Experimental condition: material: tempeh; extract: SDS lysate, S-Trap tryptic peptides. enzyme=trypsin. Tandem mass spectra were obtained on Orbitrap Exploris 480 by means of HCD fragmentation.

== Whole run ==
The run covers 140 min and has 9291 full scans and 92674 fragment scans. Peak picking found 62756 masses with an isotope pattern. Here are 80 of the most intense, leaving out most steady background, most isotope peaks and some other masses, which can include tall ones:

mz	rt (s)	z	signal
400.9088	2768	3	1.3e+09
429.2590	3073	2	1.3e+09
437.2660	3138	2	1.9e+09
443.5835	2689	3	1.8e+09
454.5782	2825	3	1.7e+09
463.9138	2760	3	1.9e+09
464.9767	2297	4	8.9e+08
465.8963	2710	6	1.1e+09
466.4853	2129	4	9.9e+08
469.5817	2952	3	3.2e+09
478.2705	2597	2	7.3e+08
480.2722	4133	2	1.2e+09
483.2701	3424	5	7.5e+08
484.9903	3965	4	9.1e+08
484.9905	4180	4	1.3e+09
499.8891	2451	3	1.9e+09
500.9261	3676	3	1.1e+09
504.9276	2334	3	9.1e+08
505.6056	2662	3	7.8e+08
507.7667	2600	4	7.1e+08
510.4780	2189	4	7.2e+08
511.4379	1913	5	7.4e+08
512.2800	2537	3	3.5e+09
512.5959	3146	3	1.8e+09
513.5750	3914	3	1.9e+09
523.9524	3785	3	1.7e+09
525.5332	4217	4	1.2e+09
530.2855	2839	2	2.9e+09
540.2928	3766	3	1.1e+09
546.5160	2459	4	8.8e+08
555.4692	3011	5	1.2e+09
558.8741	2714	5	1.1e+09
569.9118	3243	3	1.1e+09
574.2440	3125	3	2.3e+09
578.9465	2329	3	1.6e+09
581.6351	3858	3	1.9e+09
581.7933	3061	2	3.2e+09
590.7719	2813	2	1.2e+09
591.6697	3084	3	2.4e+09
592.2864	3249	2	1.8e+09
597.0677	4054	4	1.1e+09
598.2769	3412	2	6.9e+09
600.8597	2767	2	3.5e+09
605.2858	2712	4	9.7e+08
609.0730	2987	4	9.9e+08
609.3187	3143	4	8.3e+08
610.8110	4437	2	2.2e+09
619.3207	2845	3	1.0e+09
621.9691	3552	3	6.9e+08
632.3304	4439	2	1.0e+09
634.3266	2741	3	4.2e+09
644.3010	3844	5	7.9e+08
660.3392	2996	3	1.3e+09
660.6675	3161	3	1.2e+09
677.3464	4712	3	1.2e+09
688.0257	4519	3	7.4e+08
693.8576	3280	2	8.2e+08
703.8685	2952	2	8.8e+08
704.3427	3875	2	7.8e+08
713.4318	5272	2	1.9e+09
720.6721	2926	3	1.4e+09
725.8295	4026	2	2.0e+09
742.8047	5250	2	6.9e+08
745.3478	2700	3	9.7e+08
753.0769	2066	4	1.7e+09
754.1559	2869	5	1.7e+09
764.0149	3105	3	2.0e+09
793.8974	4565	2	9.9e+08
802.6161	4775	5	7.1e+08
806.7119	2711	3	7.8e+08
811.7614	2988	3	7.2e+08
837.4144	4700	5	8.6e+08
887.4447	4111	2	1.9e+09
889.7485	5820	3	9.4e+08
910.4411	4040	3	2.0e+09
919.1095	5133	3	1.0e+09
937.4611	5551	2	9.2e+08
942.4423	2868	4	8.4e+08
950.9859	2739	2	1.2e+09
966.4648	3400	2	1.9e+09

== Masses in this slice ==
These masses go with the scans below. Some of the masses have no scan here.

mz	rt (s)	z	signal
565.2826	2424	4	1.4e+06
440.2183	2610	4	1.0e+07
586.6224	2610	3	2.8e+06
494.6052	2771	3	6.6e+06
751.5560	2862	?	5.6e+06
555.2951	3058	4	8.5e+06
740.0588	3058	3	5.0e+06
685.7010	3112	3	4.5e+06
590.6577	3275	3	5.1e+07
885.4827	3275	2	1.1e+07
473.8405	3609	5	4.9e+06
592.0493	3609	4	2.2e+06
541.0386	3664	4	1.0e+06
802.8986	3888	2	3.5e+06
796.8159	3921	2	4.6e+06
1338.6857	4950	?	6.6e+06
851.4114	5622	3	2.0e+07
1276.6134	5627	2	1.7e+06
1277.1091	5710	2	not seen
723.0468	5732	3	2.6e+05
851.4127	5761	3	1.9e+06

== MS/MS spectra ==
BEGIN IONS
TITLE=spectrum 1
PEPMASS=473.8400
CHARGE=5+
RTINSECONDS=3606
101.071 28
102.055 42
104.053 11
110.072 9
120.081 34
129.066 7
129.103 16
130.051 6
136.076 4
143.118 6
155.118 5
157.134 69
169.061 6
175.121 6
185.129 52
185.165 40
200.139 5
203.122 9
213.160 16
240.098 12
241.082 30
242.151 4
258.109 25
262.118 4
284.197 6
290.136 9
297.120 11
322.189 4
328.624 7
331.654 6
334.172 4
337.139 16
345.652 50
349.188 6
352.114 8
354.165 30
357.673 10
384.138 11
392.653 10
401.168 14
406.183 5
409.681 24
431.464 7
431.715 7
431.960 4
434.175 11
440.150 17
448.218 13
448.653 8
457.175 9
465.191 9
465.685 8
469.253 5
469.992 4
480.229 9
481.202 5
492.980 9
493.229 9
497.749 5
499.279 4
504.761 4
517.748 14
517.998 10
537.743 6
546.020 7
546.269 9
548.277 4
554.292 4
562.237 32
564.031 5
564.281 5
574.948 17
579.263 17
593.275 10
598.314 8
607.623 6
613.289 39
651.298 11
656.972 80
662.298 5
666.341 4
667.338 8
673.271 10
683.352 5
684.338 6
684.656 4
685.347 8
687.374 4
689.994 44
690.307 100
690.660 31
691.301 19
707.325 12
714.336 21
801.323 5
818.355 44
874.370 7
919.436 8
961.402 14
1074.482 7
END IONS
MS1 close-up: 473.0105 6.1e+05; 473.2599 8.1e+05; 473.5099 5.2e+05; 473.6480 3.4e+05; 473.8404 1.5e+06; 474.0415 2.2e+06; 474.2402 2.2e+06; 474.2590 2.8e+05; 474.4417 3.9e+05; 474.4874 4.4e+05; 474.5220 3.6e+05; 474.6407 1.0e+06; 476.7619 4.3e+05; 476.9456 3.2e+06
Matched peaks: 175.121 (y1 +R), 349.188 (y3 +SS), 480.229 (y4 +M), 714.336 (y6 +PH), 357.673 (y6 2+), 874.370 (y7 +C[+57.0215]), 961.402 (y8 +S), 481.202 (y8 2+), 1074.482 (y9 +I), 537.743 (y9 2+), 574.948 (y15 3+), 919.436 (y16 2+ +D), 613.289 (y16 3+), 656.972 (y17 3+ +M), 689.994 (y18 3+ +V), 185.129 (b2 +IA), 157.134 (a2), 284.197 (ALV internal), 101.071 (immonium Q), 104.053 (immonium M), 110.072 (immonium H)
Assignment: IALVMDGRGHLQISC[+57.0215]PHMSSR [99%]

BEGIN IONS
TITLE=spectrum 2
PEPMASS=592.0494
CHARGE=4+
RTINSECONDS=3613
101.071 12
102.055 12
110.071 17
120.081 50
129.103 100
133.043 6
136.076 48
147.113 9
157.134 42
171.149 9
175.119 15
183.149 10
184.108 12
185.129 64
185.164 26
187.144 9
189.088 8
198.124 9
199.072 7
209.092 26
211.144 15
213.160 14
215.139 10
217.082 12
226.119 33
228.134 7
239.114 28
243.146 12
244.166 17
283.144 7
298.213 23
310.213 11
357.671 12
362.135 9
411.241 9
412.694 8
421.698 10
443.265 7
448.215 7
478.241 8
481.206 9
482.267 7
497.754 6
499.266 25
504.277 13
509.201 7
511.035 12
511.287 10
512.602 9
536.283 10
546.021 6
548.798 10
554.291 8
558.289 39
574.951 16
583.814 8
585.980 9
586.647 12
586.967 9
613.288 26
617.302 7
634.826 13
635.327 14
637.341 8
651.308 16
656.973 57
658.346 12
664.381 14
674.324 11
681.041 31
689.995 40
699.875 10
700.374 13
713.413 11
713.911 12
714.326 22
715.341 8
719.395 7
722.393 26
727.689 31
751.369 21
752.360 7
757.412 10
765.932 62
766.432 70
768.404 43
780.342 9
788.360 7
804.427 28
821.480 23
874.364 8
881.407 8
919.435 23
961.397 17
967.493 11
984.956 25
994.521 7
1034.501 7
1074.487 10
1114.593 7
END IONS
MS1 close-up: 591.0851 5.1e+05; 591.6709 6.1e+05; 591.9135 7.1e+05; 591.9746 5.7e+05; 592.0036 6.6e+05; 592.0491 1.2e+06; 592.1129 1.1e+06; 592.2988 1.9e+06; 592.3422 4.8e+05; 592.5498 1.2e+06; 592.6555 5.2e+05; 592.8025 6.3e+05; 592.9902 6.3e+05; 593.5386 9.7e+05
The same neutral mass as scan 1, in a different charge state and at about the same time. Shared peaks include that scan's y8, y8 2+, y9, y15 3+, y16 2+, y16 3+, y17 3+ and y18 3+.
Matched peaks: 175.119 (y1 +R), 357.671 (y6 2+), 874.364 (y7 +C[+57.0215]), 961.397 (y8 +S), 481.206 (y8 2+), 1074.487 (y9 +I), 574.951 (y15 3+), 919.435 (y16 2+ +D), 613.288 (y16 3+), 984.956 (y17 2+ +M), 656.973 (y17 3+), 1034.501 (y18 2+ +V), 689.995 (y18 3+), 727.689 (y19 3+ +L), 546.021 (y19 4+), 751.369 (y20 3+ +A), 185.129 (b2 +IA), 298.213 (b3 +L), 700.374 (b7), 637.341 (b12-H2O 2+), 157.134 (a2), 101.071 (immonium Q), 110.071 (immonium H), 133.043 (immonium C(cam))
Assignment: IALVMDGRGHLQISC[+57.0215]PHMSSR [99%]

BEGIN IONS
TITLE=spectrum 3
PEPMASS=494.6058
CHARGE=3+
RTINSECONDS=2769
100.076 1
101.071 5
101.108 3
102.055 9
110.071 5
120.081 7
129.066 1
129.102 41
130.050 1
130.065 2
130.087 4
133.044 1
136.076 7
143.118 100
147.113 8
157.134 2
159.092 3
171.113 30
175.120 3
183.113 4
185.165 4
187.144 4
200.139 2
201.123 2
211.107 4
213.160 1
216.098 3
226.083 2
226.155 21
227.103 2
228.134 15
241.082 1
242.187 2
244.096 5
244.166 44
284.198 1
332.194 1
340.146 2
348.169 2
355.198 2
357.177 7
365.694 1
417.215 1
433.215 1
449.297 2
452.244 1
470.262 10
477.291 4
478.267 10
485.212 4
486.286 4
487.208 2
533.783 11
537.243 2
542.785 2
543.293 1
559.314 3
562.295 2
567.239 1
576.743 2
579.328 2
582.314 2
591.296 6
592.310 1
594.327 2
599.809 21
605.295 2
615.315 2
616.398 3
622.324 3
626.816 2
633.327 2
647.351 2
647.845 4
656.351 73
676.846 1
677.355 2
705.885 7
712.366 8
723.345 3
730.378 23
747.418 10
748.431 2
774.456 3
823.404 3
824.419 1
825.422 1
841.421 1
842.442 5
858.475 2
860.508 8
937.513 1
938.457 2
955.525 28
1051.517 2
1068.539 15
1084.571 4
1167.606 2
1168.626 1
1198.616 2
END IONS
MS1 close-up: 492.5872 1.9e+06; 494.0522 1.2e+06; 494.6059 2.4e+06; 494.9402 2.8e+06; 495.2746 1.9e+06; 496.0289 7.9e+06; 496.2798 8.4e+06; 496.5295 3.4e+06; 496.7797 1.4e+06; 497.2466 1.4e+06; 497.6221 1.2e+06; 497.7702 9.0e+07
Matched peaks: 147.113 (y1 +K), 244.166 (y2 +P), 470.262 (y4 +PE), 633.327 (y5 +Y), 730.378 (y6 +P), 365.694 (y6 2+), 858.475 (y7 +K), 955.525 (y8 +P), 478.267 (y8 2+), 1084.571 (y9 +E), 542.785 (y9 2+), 1198.616 (y10 +N), 599.809 (y10 2+), 656.351 (y11 2+ +L), 705.885 (y12 2+ +V), 171.113 (b2 +AV), 284.198 (b3 +L), 129.102 (y1-H2O), 130.087 (y1-NH3), 226.155 (y2-H2O), 355.198 (y3-H2O), 615.315 (y5-H2O), 712.366 (y6-H2O), 357.177 (y6-NH3 2+), 937.513 (y8-H2O), 533.783 (y9-H2O 2+), 591.296 (y10-NH3 2+), 647.351 (y11-H2O 2+), 647.845 (y11-NH3 2+), 143.118 (a2), 185.165 (VL-CO internal), 200.139 (LN-CO internal), 213.160 (VL internal), 227.103 (EP internal), 228.134 (LN internal), 101.108 (immonium K), 102.055 (immonium E), 136.076 (immonium Y)
Assignment: AVLNEPKPYPEPK [99%]

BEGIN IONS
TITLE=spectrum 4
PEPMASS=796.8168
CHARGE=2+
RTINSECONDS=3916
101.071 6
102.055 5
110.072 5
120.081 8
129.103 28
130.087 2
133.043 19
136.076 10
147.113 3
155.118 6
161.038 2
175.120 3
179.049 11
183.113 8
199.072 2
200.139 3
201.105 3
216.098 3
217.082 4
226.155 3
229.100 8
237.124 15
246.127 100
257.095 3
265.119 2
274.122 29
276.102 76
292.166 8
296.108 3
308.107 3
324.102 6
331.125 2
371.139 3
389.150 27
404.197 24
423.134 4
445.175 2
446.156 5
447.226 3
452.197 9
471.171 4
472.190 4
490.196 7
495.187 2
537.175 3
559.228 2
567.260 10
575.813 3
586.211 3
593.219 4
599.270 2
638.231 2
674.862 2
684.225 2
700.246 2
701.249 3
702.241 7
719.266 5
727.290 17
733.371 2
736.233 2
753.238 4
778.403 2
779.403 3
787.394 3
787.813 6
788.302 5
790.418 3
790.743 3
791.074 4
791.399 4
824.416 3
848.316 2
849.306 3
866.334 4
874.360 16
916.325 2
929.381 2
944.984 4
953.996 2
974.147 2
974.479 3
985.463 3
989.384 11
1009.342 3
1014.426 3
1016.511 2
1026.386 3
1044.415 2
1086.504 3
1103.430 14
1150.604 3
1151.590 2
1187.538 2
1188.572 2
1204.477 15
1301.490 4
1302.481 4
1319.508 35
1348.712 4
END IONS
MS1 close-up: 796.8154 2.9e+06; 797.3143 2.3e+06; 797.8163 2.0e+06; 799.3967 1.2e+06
Matched peaks: 179.049 (y1 +C[+57.0215]), 276.102 (y2 +P), 404.197 (y3 +K), 567.260 (y4 +Y), 727.290 (y5 +C[+57.0215]), 874.360 (y6 +F), 989.384 (y7 +D), 1103.430 (y8 +N), 1204.477 (y9 +T), 1319.508 (y10 +D), 274.122 (b2 +C[+57.0215]L), 389.150 (b3 +D), 490.196 (b4 +T), 719.266 (b6 +ND), 866.334 (b7 +F), 161.038 (y1-H2O), 1301.490 (y10-H2O), 1302.481 (y10-NH3), 371.139 (b3-H2O), 472.190 (b4-H2O), 702.241 (b6-NH3), 849.306 (b7-NH3), 1009.342 (b8-NH3), 133.043 (a1), 246.127 (a2), 787.813 (precursor-H2O 2+), 788.302 (precursor-NH3 2+), 199.072 (DT-H2O internal), 216.098 (TN internal), 217.082 (DT internal), 226.155 (KP internal), 292.166 (YK internal), 296.108 (C[+57.0215]Y-CO internal), 308.107 (FC[+57.0215] internal), 324.102 (C[+57.0215]Y internal), 331.125 (DTN internal), 423.134 (DFC[+57.0215] internal), 446.156 (DTND internal), 452.197 (C[+57.0215]YK internal), 471.171 (FC[+57.0215]Y internal), 537.175 (NDFC[+57.0215] internal), 120.081 (immonium F), 136.076 (immonium Y)
Assignment: C[+57.0215]LDTNDFC[+57.0215]YKPC[+57.0215] [99%]

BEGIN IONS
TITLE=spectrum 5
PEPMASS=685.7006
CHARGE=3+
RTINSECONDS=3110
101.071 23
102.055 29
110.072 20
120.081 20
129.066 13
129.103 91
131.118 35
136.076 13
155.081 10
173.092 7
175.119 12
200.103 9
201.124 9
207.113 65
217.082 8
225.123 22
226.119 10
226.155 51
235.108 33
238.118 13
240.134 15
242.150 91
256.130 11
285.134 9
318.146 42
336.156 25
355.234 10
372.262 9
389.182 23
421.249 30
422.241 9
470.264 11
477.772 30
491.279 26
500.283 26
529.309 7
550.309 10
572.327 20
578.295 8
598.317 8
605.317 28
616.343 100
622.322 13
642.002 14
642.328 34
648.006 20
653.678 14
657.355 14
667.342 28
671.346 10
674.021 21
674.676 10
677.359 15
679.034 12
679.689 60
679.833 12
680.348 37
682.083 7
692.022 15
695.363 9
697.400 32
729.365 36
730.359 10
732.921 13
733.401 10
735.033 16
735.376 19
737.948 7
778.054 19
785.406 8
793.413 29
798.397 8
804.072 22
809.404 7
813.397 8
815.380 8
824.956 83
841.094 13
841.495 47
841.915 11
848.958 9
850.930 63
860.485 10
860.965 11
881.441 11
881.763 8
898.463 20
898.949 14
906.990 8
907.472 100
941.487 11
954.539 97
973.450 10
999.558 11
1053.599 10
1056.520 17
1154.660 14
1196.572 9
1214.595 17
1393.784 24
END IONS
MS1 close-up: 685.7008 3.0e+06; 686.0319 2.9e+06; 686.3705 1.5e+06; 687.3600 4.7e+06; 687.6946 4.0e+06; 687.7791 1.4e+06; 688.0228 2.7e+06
Matched peaks: 372.262 (y3 +PKK), 954.539 (y9), 477.772 (y9 2+), 1053.599 (y10 +V), 1154.660 (y11 +T), 1393.784 (y14 +PAA), 697.400 (y14 2+), 732.921 (y15 2+ +A), 824.956 (y17 2+ +PS), 860.485 (y18 2+ +A), 235.108 (b2 +SF), 336.156 (b3 +T), 129.103 (y1-H2O), 355.234 (y3-NH3), 318.146 (b3-H2O), 389.182 (b4-H2O), 207.113 (a2), 238.118 (APS-H2O internal), 240.134 (APA internal), 256.130 (APS internal), 101.071 (immonium Q), 120.081 (immonium F)
Assignment: SFTAPSAPAATVPQSAQAPKK [90%]

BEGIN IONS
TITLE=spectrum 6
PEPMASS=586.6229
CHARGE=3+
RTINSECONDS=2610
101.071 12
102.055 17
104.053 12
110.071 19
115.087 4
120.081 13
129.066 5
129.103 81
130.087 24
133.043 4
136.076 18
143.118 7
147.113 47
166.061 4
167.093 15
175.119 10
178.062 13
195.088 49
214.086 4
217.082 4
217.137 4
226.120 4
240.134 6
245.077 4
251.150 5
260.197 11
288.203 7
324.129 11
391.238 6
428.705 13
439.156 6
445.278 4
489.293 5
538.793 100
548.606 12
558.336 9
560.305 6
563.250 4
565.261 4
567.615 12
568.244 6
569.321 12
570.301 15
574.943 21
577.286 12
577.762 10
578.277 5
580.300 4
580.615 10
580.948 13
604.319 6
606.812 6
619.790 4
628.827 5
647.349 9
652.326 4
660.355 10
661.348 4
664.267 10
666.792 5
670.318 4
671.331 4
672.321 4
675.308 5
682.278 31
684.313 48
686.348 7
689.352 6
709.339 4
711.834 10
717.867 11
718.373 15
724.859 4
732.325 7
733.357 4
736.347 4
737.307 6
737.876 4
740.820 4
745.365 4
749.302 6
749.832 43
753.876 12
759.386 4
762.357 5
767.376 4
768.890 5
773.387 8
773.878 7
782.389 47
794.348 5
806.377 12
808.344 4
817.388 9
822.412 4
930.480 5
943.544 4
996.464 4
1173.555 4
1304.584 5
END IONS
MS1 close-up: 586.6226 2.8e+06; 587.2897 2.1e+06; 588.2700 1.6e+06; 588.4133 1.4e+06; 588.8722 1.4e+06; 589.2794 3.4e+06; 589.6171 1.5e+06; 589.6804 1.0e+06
Matched peaks: 147.113 (y1 +K), 260.197 (y2 +I), 391.238 (y3 +M), 538.793 (y9 2+), 660.355 (y11 2+ +KD), 717.867 (y12 2+ +D), 782.389 (y13 2+ +E), 567.615 (y14 3+ +H), 195.088 (b2 +GH), 324.129 (b3 +E), 439.156 (b4 +D), 682.278 (b6 +KD), 563.250 (b10 2+), 619.790 (b11 2+ +L), 684.313 (b12 2+ +E), 749.832 (b13 2+ +M), 806.377 (b14 2+ +I), 129.103 (y1-H2O), 130.087 (y1-NH3), 773.387 (y13-H2O 2+), 773.878 (y13-NH3 2+), 664.267 (b6-H2O), 675.308 (b12-H2O 2+), 167.093 (a2), 580.615 (precursor-H2O 3+), 580.948 (precursor-NH3 3+), 217.082 (DT internal), 245.077 (ED internal), 102.055 (immonium E), 104.053 (immonium M), 110.071 (immonium H), 718.373 (y12 2+ iso1)
Assignment: GHEDKDARDTLEMIK [99%]

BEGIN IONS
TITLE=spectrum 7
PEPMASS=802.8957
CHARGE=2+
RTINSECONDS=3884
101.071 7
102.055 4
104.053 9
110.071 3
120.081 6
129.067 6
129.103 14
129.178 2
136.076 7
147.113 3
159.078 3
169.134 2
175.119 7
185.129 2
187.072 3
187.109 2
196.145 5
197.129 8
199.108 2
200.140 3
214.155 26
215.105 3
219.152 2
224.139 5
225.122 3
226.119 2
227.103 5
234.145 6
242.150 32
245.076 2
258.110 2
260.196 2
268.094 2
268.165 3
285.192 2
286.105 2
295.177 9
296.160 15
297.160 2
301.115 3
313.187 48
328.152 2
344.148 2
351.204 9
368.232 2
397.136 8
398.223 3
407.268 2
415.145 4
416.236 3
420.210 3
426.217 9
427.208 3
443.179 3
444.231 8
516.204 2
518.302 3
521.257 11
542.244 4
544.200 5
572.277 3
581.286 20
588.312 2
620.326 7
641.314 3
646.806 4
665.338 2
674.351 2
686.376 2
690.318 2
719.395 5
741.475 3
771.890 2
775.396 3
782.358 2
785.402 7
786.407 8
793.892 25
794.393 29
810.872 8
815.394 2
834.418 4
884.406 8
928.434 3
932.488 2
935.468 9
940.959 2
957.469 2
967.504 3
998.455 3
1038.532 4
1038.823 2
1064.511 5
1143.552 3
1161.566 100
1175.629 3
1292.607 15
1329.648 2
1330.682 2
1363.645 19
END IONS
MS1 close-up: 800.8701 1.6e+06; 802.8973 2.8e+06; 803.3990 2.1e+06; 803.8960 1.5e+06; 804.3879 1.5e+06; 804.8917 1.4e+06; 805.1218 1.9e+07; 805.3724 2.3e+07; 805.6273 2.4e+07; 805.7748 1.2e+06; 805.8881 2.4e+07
Matched peaks: 147.113 (y1 +K), 234.145 (y2 +S), 420.210 (y4 +GE), 521.257 (y5 +T), 620.326 (y6 +V), 719.395 (y7 +V), 834.418 (y8 +D), 935.468 (y9 +T), 1064.511 (y10 +E), 1161.566 (y11 +P), 581.286 (y11 2+), 1292.607 (y12 +M), 646.806 (y12 2+), 1363.645 (y13 +A), 242.150 (b2 +QL), 313.187 (b3 +A), 444.231 (b4 +M), 129.103 (y1-H2O), 1143.552 (y11-H2O), 572.277 (y11-H2O 2+), 224.139 (b2-H2O), 225.122 (b2-NH3), 295.177 (b3-H2O), 296.160 (b3-NH3), 426.217 (b4-H2O), 101.071 (a1), 214.155 (a2), 285.192 (a3), 416.236 (a4), 793.892 (precursor-H2O 2+), 159.078 (TG internal), 185.129 (LA internal), 187.072 (GE internal), 187.109 (DV-CO internal), 199.108 (PE-CO internal), 215.105 (DV internal), 227.103 (PE internal), 328.152 (PET internal), 443.179 (PETD internal), 542.244 (PETDV internal), 641.314 (PETDVV internal), 102.055 (immonium E), 104.053 (immonium M), 794.393 (precursor-H2O 2+ iso1)
Assignment: QLAMPETDVVTGESK [99%]

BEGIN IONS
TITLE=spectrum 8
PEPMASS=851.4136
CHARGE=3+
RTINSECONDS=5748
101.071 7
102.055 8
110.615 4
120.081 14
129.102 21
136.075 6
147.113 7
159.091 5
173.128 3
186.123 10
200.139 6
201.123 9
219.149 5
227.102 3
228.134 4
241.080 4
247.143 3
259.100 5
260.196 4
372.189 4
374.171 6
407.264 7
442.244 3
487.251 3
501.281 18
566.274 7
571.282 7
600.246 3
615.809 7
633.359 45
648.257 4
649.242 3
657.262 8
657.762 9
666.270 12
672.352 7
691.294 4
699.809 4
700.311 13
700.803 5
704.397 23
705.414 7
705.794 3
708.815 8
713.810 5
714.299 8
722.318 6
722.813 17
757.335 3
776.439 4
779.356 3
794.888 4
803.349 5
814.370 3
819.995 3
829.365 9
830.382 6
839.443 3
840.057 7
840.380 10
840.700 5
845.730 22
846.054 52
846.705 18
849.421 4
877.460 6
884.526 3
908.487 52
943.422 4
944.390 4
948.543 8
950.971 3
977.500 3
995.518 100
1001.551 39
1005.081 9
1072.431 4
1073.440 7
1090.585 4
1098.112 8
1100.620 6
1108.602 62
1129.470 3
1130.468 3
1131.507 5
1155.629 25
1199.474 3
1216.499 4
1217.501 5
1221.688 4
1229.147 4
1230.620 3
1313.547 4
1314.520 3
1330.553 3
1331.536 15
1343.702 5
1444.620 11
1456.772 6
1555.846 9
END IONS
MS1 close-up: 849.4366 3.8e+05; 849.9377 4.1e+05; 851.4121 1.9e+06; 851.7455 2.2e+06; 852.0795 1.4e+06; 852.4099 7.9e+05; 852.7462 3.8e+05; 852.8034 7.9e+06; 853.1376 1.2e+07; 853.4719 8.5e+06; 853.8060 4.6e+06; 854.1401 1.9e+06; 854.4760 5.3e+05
Matched peaks: 147.113 (y1 +K), 260.196 (y2 +L), 407.264 (y3 +F), 633.359 (y5 +PE), 704.397 (y6 +A), 908.487 (y8 +GF), 995.518 (y9 +S), 1108.602 (y10 +L), 1221.688 (y11 +I), 186.123 (b2 +GK), 442.244 (b4 +QQ), 571.282 (b5 +E), 829.365 (b7 +EE), 944.390 (b8 +N[+0.9840]), 1073.440 (b9 +E), 1130.468 (b10 +G), 1217.501 (b11 +S), 1331.536 (b12 +N), 666.270 (b12 2+), 1444.620 (b13 +I), 722.813 (b13 2+), 779.356 (b14 2+ +L), 129.102 (y1-H2O), 977.500 (y9-H2O), 1090.585 (y10-H2O), 1199.474 (b11-H2O), 600.246 (b11-H2O 2+), 1314.520 (b12-NH3), 657.262 (b12-H2O 2+), 657.762 (b12-NH3 2+), 713.810 (b13-H2O 2+), 714.299 (b13-NH3 2+), 845.730 (precursor-NH3 3+), 173.128 (LS-CO internal), 200.139 (NI-CO internal), 201.123 (LS internal), 227.102 (PE internal), 228.134 (NI internal), 372.189 (GSNI internal), 374.171 (PEF internal), 487.251 (PEFL internal), 101.071 (immonium Q), 102.055 (immonium E), 120.081 (immonium F)
Assignment: GKQQEEEN[+0.9840]EGSNILSGFAPEFLK [98%]

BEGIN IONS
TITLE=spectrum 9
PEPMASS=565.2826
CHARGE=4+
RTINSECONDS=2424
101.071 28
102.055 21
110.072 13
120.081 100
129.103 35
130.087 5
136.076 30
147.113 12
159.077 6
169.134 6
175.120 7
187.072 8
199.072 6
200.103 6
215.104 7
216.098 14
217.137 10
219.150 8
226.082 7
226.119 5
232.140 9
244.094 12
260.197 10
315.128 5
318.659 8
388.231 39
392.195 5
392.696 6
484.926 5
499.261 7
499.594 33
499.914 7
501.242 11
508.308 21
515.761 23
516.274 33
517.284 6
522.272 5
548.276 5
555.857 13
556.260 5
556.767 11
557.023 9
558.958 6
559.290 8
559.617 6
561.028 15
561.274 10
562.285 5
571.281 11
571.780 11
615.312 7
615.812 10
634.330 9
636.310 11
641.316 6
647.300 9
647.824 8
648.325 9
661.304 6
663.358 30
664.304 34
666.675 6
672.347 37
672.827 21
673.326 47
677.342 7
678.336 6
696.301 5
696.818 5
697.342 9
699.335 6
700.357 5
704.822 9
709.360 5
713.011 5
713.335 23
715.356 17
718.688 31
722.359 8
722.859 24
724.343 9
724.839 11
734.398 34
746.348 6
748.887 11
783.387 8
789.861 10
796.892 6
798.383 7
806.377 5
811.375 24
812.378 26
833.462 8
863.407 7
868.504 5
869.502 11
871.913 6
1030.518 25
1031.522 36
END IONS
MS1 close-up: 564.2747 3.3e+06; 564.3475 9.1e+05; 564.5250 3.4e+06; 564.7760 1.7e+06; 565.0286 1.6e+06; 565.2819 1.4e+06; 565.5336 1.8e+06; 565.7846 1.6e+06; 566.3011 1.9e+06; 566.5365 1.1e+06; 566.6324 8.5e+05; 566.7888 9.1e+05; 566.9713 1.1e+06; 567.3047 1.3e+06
Matched peaks: 175.120 (y1 +R), 232.140 (y2 +G), 388.231 (y4 +GV), 663.358 (y6 +FQ), 734.398 (y7 +A), 833.462 (y8 +V), 484.926 (y13 3+), 634.330 (y16 3+ +YRE), 672.347 (y17 3+ +N), 715.356 (y18 3+ +E), 244.094 (b2 +NE), 713.335 (b11 2+), 798.383 (b13 2+ +VA), 871.913 (b14 2+ +F), 499.261 (y5-NH3), 226.082 (b2-H2O), 704.822 (b11-NH3 2+), 789.861 (b13-NH3 2+), 863.407 (b14-NH3 2+), 216.098 (a2), 561.028 (precursor-NH3 4+), 101.071 (immonium Q), 102.055 (immonium E), 110.072 (immonium H), 120.081 (immonium F), 136.076 (immonium Y), 561.274 (precursor-NH3 4+ iso1)
Assignment: NENYREPEKQHVAFQGVGR [99%]
Further peaks fit a co-eluting peptide: QRESYFVDAQPQQKEEGSK, 4+, precursor 564.27. Ions: 147.113 (y1), 501.242 (b4), 664.304 (b5), 677.342 (y6), 811.375 (b6), 1030.518 (y9)

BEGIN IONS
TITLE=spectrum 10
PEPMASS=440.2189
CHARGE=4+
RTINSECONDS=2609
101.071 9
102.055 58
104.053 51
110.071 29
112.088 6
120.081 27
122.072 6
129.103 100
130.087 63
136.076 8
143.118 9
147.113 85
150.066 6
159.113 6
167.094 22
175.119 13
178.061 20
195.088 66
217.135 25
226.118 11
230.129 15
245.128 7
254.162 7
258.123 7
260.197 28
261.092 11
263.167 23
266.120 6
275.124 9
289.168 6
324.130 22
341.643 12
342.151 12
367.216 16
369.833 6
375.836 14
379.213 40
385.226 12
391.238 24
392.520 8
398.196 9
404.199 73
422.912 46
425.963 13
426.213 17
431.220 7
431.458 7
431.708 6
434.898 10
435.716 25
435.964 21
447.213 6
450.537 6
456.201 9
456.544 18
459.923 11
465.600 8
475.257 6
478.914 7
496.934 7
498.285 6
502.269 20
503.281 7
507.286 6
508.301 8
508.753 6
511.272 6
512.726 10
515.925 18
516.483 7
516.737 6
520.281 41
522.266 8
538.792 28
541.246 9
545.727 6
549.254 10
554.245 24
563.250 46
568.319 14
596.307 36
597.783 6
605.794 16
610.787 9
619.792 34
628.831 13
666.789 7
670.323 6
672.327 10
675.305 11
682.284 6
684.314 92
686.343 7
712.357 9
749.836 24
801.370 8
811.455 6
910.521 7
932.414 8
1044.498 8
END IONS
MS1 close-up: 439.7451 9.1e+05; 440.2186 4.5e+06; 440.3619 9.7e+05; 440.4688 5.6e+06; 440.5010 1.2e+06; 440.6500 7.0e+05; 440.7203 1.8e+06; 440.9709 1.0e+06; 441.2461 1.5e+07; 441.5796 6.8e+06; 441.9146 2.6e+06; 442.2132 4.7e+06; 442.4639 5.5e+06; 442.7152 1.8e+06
Same neutral mass as scan 6, in a different charge state and at about the same time. Recurring here: that scan's b10 2+, b11 2+, b12 2+, b13 2+, y1, y2, y3 and y9 2+.
Matched peaks: 147.113 (y1 +K), 260.197 (y2 +I), 391.238 (y3 +M), 520.281 (y4 +E), 538.792 (y9 2+), 596.307 (y10 2+ +D), 478.914 (y12 3+ +DK), 425.963 (y14 4+ +HE), 195.088 (b2 +GH), 324.130 (b3 +E), 682.284 (b6 +DKD), 341.643 (b6 2+), 512.726 (b9 2+ +ARD), 342.151 (b9 3+), 563.250 (b10 2+ +T), 375.836 (b10 3+), 619.792 (b11 2+ +L), 684.314 (b12 2+ +E), 456.544 (b12 3+), 749.836 (b13 2+ +M), 129.103 (y1-H2O), 130.087 (y1-NH3), 502.269 (y4-H2O), 275.124 (b5-H2O 2+), 554.245 (b10-H2O 2+), 610.787 (b11-H2O 2+), 675.305 (b12-H2O 2+), 167.094 (a2), 435.716 (precursor-H2O 4+), 435.964 (precursor-NH3 4+), 261.092 (EM internal), 102.055 (immonium E), 104.053 (immonium M), 110.071 (immonium H), 112.088 (immonium R-NH3), 426.213 (y14 4+ iso1)
Assignment: GHEDKDARDTLEMIK [99%]

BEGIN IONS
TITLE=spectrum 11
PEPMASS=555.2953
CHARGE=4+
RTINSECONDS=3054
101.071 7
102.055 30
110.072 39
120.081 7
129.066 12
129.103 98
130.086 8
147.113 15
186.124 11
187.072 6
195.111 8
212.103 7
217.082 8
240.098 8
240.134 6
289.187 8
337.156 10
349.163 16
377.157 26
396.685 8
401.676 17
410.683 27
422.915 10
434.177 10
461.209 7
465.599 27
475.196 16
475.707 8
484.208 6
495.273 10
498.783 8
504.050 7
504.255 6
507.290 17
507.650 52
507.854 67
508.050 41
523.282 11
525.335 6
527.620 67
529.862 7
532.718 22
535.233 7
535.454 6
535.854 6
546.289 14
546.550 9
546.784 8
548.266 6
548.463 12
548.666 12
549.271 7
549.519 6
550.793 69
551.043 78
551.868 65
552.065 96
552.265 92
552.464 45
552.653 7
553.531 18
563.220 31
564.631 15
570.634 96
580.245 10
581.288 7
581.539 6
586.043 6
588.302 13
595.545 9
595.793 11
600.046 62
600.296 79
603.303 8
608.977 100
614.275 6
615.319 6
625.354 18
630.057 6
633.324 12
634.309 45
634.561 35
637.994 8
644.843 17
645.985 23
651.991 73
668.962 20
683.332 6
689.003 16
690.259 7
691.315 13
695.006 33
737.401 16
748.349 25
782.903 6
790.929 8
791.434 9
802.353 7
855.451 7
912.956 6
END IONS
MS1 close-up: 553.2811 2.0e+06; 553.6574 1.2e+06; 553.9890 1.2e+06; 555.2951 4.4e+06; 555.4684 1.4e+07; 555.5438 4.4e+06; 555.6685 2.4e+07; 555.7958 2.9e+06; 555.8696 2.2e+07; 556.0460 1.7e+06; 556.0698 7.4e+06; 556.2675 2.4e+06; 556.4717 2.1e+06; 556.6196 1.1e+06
Matched peaks: 147.113 (y1 +K), 289.187 (y3 +AA), 546.289 (y6 +AAD), 633.324 (y7 +S), 748.349 (y8 +D), 495.273 (y10 2+ +LK), 588.302 (y12 2+ +GE), 644.843 (y13 2+ +L), 737.401 (y15 2+ +GK), 187.072 (b2 +EG), 615.319 (b12 2+), 129.103 (y1-H2O), 130.086 (y1-NH3), 614.275 (b6-H2O), 102.055 (a1), 551.043 (precursor-NH3 4+)
Assignment: EGKDTTLGKLGELKDSAADAAK [90%]

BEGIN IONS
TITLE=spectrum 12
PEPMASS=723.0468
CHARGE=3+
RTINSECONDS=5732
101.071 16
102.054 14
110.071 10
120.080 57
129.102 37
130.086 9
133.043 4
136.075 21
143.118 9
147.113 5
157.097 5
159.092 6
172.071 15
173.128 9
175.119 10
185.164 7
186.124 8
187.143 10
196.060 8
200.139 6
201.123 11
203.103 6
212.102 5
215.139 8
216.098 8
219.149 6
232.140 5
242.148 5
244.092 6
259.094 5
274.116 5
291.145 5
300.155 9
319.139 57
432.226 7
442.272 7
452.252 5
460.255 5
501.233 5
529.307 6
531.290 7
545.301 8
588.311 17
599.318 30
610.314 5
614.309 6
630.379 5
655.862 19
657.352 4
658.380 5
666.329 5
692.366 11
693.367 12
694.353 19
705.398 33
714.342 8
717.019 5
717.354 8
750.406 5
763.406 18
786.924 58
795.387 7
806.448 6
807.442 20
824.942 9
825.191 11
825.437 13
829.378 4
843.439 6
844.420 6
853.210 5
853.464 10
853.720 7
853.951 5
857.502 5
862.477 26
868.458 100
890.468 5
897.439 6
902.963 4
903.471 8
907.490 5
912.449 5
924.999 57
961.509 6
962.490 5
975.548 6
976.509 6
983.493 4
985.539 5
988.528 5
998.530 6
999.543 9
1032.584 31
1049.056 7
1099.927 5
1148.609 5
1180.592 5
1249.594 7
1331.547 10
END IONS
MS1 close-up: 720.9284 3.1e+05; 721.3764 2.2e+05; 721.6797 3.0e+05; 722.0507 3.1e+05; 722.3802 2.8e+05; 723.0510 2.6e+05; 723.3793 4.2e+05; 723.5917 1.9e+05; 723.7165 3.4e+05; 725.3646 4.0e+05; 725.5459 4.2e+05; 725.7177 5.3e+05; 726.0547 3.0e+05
Matched peaks: 175.119 (y1 +R), 531.290 (y5), 588.311 (y6 +G), 599.318 (y12 2+), 655.862 (y13 2+ +L), 705.398 (y14 2+ +V), 786.924 (y15 2+ +Y), 868.458 (y16 2+ +Y), 924.999 (y17 2+ +I), 998.530 (y18 2+ +F), 172.071 (b2 +NG), 319.139 (b3 +F), 432.226 (b4 +I), 1180.592 (y12-NH3), 291.145 (a3), 300.155 (GIE internal), 102.054 (immonium E), 120.080 (immonium F), 136.075 (immonium Y)
Assignment: NGFIYYVLPAIRGN[+0.9840]GGGIER [90%]

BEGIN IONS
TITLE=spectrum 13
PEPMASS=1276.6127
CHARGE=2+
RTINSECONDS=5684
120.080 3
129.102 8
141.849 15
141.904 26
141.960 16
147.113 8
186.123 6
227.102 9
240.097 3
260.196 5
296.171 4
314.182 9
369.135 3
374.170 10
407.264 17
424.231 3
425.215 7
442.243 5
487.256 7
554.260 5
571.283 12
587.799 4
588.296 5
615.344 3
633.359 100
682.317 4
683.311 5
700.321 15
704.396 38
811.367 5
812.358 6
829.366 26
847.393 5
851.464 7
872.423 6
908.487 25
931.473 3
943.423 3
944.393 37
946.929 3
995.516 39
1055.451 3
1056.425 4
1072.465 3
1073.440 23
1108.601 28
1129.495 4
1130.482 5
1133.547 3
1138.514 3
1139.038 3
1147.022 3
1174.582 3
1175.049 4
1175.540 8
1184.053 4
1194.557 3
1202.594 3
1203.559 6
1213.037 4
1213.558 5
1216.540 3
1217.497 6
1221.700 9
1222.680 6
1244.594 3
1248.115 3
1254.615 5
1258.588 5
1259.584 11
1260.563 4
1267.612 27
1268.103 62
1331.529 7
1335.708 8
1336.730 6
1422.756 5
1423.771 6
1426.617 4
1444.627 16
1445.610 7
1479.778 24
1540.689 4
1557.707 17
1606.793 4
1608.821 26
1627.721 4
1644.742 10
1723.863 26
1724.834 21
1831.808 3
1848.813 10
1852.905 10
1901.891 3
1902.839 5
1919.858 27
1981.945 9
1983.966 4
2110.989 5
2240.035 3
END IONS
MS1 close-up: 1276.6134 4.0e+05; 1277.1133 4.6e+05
The same neutral mass as scan 8, in a different charge state. The peaks in common include that scan's y2, y3, y5, y6, y8, y9, y10 and y11.
Matched peaks: 147.113 (y1 +K), 260.196 (y2 +L), 407.264 (y3 +F), 633.359 (y5 +PE), 704.396 (y6 +A), 851.464 (y7 +F), 908.487 (y8 +G), 995.516 (y9 +S), 1108.601 (y10 +L), 1221.700 (y11 +I), 1335.708 (y12 +N), 1422.756 (y13 +S), 1479.778 (y14 +G), 1608.821 (y15 +E), 1723.863 (y16 +N[+0.9840]), 1852.905 (y17 +E), 1981.945 (y18 +E), 2110.989 (y19 +E), 1184.053 (y21 2+ +QQ), 1248.115 (y22 2+ +K), 186.123 (b2 +GK), 314.182 (b3 +Q), 442.243 (b4 +Q), 571.283 (b5 +E), 700.321 (b6 +E), 829.366 (b7 +E), 944.393 (b8 +N[+0.9840]), 1073.440 (b9 +E), 1217.497 (b11 +GS), 1331.529 (b12 +N), 1444.627 (b13 +I), 1557.707 (b14 +L), 1644.742 (b15 +S), 1848.813 (b17 +GF), 1919.858 (b18 +A), 1147.022 (b21 2+ +PEF), 1203.559 (b22 2+ +L), 129.102 (y1-H2O), 615.344 (y5-H2O), 1175.049 (y21-H2O 2+), 1175.540 (y21-NH3 2+), 296.171 (b3-H2O), 424.231 (b4-H2O), 425.215 (b4-NH3), 554.260 (b5-NH3), 682.317 (b6-H2O), 683.311 (b6-NH3), 811.367 (b7-H2O), 1056.425 (b9-NH3), 1426.617 (b13-H2O), 1540.689 (b14-NH3), 1627.721 (b15-NH3), 1831.808 (b17-NH3), 1902.839 (b18-NH3), 1138.514 (b21-NH3 2+), 1194.557 (b22-H2O 2+), 1267.612 (precursor-H2O 2+), 1268.103 (precursor-NH3 2+), 227.102 (PE internal), 374.170 (PEF internal), 487.256 (PEFL internal), 120.080 (immonium F), 1423.771 (y13 iso1)
Assignment: GKQQEEEN[+0.9840]EGSNILSGFAPEFLK [99%]

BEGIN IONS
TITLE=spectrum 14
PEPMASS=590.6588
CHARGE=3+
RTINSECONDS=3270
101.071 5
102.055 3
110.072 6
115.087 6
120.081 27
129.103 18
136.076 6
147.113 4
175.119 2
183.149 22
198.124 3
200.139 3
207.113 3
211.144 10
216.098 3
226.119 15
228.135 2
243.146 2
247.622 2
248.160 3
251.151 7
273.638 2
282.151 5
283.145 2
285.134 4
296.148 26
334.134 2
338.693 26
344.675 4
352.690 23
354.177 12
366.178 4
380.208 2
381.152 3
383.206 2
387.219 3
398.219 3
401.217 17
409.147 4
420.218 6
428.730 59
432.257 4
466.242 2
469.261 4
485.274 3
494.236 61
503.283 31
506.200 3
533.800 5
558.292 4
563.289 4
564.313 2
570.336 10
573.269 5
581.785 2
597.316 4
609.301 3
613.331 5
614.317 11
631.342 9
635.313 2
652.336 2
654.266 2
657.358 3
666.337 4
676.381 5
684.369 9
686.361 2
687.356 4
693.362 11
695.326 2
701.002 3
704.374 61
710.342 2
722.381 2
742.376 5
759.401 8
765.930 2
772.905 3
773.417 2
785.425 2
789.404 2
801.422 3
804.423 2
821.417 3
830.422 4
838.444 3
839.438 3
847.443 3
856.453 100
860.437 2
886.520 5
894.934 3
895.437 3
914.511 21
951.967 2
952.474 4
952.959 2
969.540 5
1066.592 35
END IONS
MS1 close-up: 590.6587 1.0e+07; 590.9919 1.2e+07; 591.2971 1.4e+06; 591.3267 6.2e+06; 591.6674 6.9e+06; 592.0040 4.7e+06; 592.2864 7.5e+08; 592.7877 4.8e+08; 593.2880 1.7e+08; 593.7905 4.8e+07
Matched peaks: 147.113 (y1 +K), 248.160 (y2 +T), 503.283 (y5 +PSA), 631.342 (y6 +Q), 759.401 (y7 +Q), 380.208 (y7 2+), 856.453 (y8 +P), 428.730 (y8 2+), 969.540 (y9 +L), 485.274 (y9 2+), 1066.592 (y10 +P), 533.800 (y10 2+), 251.151 (b2 +IH), 366.178 (b3 +D), 494.236 (b4 +Q), 247.622 (b4 2+), 296.148 (b5 2+ +P), 704.374 (b6 +L), 352.690 (b6 2+), 801.422 (b7 +P), 401.217 (b7 2+), 914.511 (b8 +L), 129.103 (y1-H2O), 613.331 (y6-H2O), 614.317 (y6-NH3), 742.376 (y7-NH3), 838.444 (y8-H2O), 420.218 (y8-NH3 2+), 686.361 (b6-H2O), 466.242 (a4), 676.381 (a6), 886.520 (a8), 183.149 (PL-CO internal), 198.124 (QP-CO internal), 211.144 (PL internal), 226.119 (QP internal), 354.177 (PQQ internal), 381.152 (HDQ internal), 564.313 (PLPQQ internal), 609.301 (PQQPSA internal), 101.071 (immonium Q), 110.072 (immonium H)
Assignment: IHDQPLPLPQQPSATK [99%]

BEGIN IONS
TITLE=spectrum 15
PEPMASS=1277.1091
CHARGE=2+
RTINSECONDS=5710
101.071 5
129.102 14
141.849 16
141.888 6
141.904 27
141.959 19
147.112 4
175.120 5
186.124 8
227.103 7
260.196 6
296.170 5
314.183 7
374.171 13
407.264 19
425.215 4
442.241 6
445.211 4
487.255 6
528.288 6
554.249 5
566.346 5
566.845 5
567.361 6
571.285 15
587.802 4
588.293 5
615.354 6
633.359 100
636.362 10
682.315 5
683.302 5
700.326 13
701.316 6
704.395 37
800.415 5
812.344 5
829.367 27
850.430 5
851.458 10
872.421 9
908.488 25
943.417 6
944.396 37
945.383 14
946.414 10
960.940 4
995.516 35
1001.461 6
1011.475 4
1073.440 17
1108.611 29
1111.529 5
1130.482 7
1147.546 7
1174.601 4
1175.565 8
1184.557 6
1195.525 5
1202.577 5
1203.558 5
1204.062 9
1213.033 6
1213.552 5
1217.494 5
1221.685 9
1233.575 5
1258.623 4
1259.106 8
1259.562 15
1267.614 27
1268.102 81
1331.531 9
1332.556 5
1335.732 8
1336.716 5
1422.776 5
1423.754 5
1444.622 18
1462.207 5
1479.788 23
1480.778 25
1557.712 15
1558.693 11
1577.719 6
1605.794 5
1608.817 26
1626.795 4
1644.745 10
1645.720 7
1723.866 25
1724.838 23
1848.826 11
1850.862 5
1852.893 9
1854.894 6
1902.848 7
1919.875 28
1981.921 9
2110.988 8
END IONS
Matched peaks: 147.112 (y1 +K), 260.196 (y2 +L), 407.264 (y3 +F), 633.359 (y5 +PE), 704.395 (y6 +A), 851.458 (y7 +F), 908.488 (y8 +G), 995.516 (y9 +S), 1108.611 (y10 +L), 1221.685 (y11 +I), 1336.716 (y12 +N[+0.9840]), 1423.754 (y13 +S), 1480.778 (y14 +G), 1723.866 (y16 +NE), 1852.893 (y17 +E), 1981.921 (y18 +E), 2110.988 (y19 +E), 186.124 (b2 +GK), 314.183 (b3 +Q), 442.241 (b4 +Q), 571.285 (b5 +E), 700.326 (b6 +E), 829.367 (b7 +E), 943.417 (b8 +N), 1331.531 (b12), 1444.622 (b13 +I), 1557.712 (b14 +L), 1644.745 (b15 +S), 1848.826 (b17 +GF), 1919.875 (b18 +A), 1203.558 (b22 2+), 129.102 (y1-H2O), 615.354 (y5-H2O), 1111.529 (y20-NH3 2+), 296.170 (b3-H2O), 425.215 (b4-NH3), 554.249 (b5-NH3), 682.315 (b6-H2O), 683.302 (b6-NH3), 812.344 (b7-NH3), 1902.848 (b18-NH3), 1267.614 (precursor-H2O 2+), 1268.102 (precursor-NH3 2+), 227.103 (PE internal), 374.171 (PEF internal), 445.211 (FAPE internal), 487.255 (PEFL internal), 101.071 (immonium Q), 1204.062 (b22 2+ iso1)
Assignment: GKQQEEENEGSN[+0.9840]ILSGFAPEFLK isolated at M+1 [90%]

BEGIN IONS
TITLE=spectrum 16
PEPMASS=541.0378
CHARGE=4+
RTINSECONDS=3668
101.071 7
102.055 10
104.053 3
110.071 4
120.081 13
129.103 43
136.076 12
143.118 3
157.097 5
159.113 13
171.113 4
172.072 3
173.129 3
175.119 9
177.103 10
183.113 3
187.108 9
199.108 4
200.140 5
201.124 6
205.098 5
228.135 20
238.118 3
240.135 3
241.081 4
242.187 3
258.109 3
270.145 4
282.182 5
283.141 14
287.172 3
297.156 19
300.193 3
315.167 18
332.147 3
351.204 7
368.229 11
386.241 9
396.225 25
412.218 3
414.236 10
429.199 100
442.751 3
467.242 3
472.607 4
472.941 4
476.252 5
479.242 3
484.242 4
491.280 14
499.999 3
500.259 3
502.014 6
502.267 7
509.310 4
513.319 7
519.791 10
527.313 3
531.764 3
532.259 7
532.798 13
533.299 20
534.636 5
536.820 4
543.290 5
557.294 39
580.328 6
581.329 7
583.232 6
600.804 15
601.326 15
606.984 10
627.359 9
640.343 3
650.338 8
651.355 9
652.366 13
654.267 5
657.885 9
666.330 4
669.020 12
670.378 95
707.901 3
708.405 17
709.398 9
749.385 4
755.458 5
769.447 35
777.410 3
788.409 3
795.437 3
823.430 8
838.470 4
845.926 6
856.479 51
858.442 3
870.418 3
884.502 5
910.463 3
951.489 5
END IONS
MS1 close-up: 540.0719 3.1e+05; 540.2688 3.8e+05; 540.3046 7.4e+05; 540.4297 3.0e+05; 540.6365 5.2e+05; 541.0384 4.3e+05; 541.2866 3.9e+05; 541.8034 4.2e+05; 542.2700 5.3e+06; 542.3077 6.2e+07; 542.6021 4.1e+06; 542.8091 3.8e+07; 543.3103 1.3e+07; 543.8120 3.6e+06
Matched peaks: 175.119 (y1 +R), 479.242 (y8 2+), 543.290 (y9 2+ +K), 600.804 (y10 2+ +D), 650.338 (y11 2+ +V), 788.409 (y13 2+ +YL), 845.926 (y14 2+ +D), 606.984 (y15 3+ +K), 669.020 (y17 3+ +SV), 502.014 (y17 4+), 157.097 (b2 +GV), 749.385 (b7), 129.103 (a2), 102.055 (immonium E), 136.076 (immonium Y), 502.267 (y17 4+ iso1)
Assignment: GVSVKDYLVDKLRPGDEDR [90%]

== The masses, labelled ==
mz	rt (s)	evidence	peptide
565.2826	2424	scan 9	NENYREPEKQHVAFQGVGR
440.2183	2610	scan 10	GHEDKDARDTLEMIK
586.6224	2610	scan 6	GHEDKDARDTLEMIK
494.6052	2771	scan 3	AVLNEPKPYPEPK
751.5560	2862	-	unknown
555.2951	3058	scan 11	EGKDTTLGKLGELKDSAADAAK
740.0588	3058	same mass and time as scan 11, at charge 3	EGKDTTLGKLGELKDSAADAAK
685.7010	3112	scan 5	SFTAPSAPAATVPQSAQAPKK
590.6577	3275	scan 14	IHDQPLPLPQQPSATK
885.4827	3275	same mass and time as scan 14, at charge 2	IHDQPLPLPQQPSATK
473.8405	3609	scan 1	IALVMDGRGHLQISC[+57.0215]PHMSSR
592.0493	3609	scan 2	IALVMDGRGHLQISC[+57.0215]PHMSSR
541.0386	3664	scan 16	GVSVKDYLVDKLRPGDEDR
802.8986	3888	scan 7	QLAMPETDVVTGESK
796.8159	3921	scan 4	C[+57.0215]LDTNDFC[+57.0215]YKPC[+57.0215]
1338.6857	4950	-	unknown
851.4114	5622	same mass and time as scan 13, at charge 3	GKQQEEEN[+0.9840]EGSNILSGFAPEFLK
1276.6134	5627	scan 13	GKQQEEEN[+0.9840]EGSNILSGFAPEFLK
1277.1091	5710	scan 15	GKQQEEENEGSN[+0.9840]ILSGFAPEFLK isolated at M+1
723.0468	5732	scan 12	NGFIYYVLPAIRGN[+0.9840]GGGIER
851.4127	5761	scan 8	GKQQEEEN[+0.9840]EGSNILSGFAPEFLK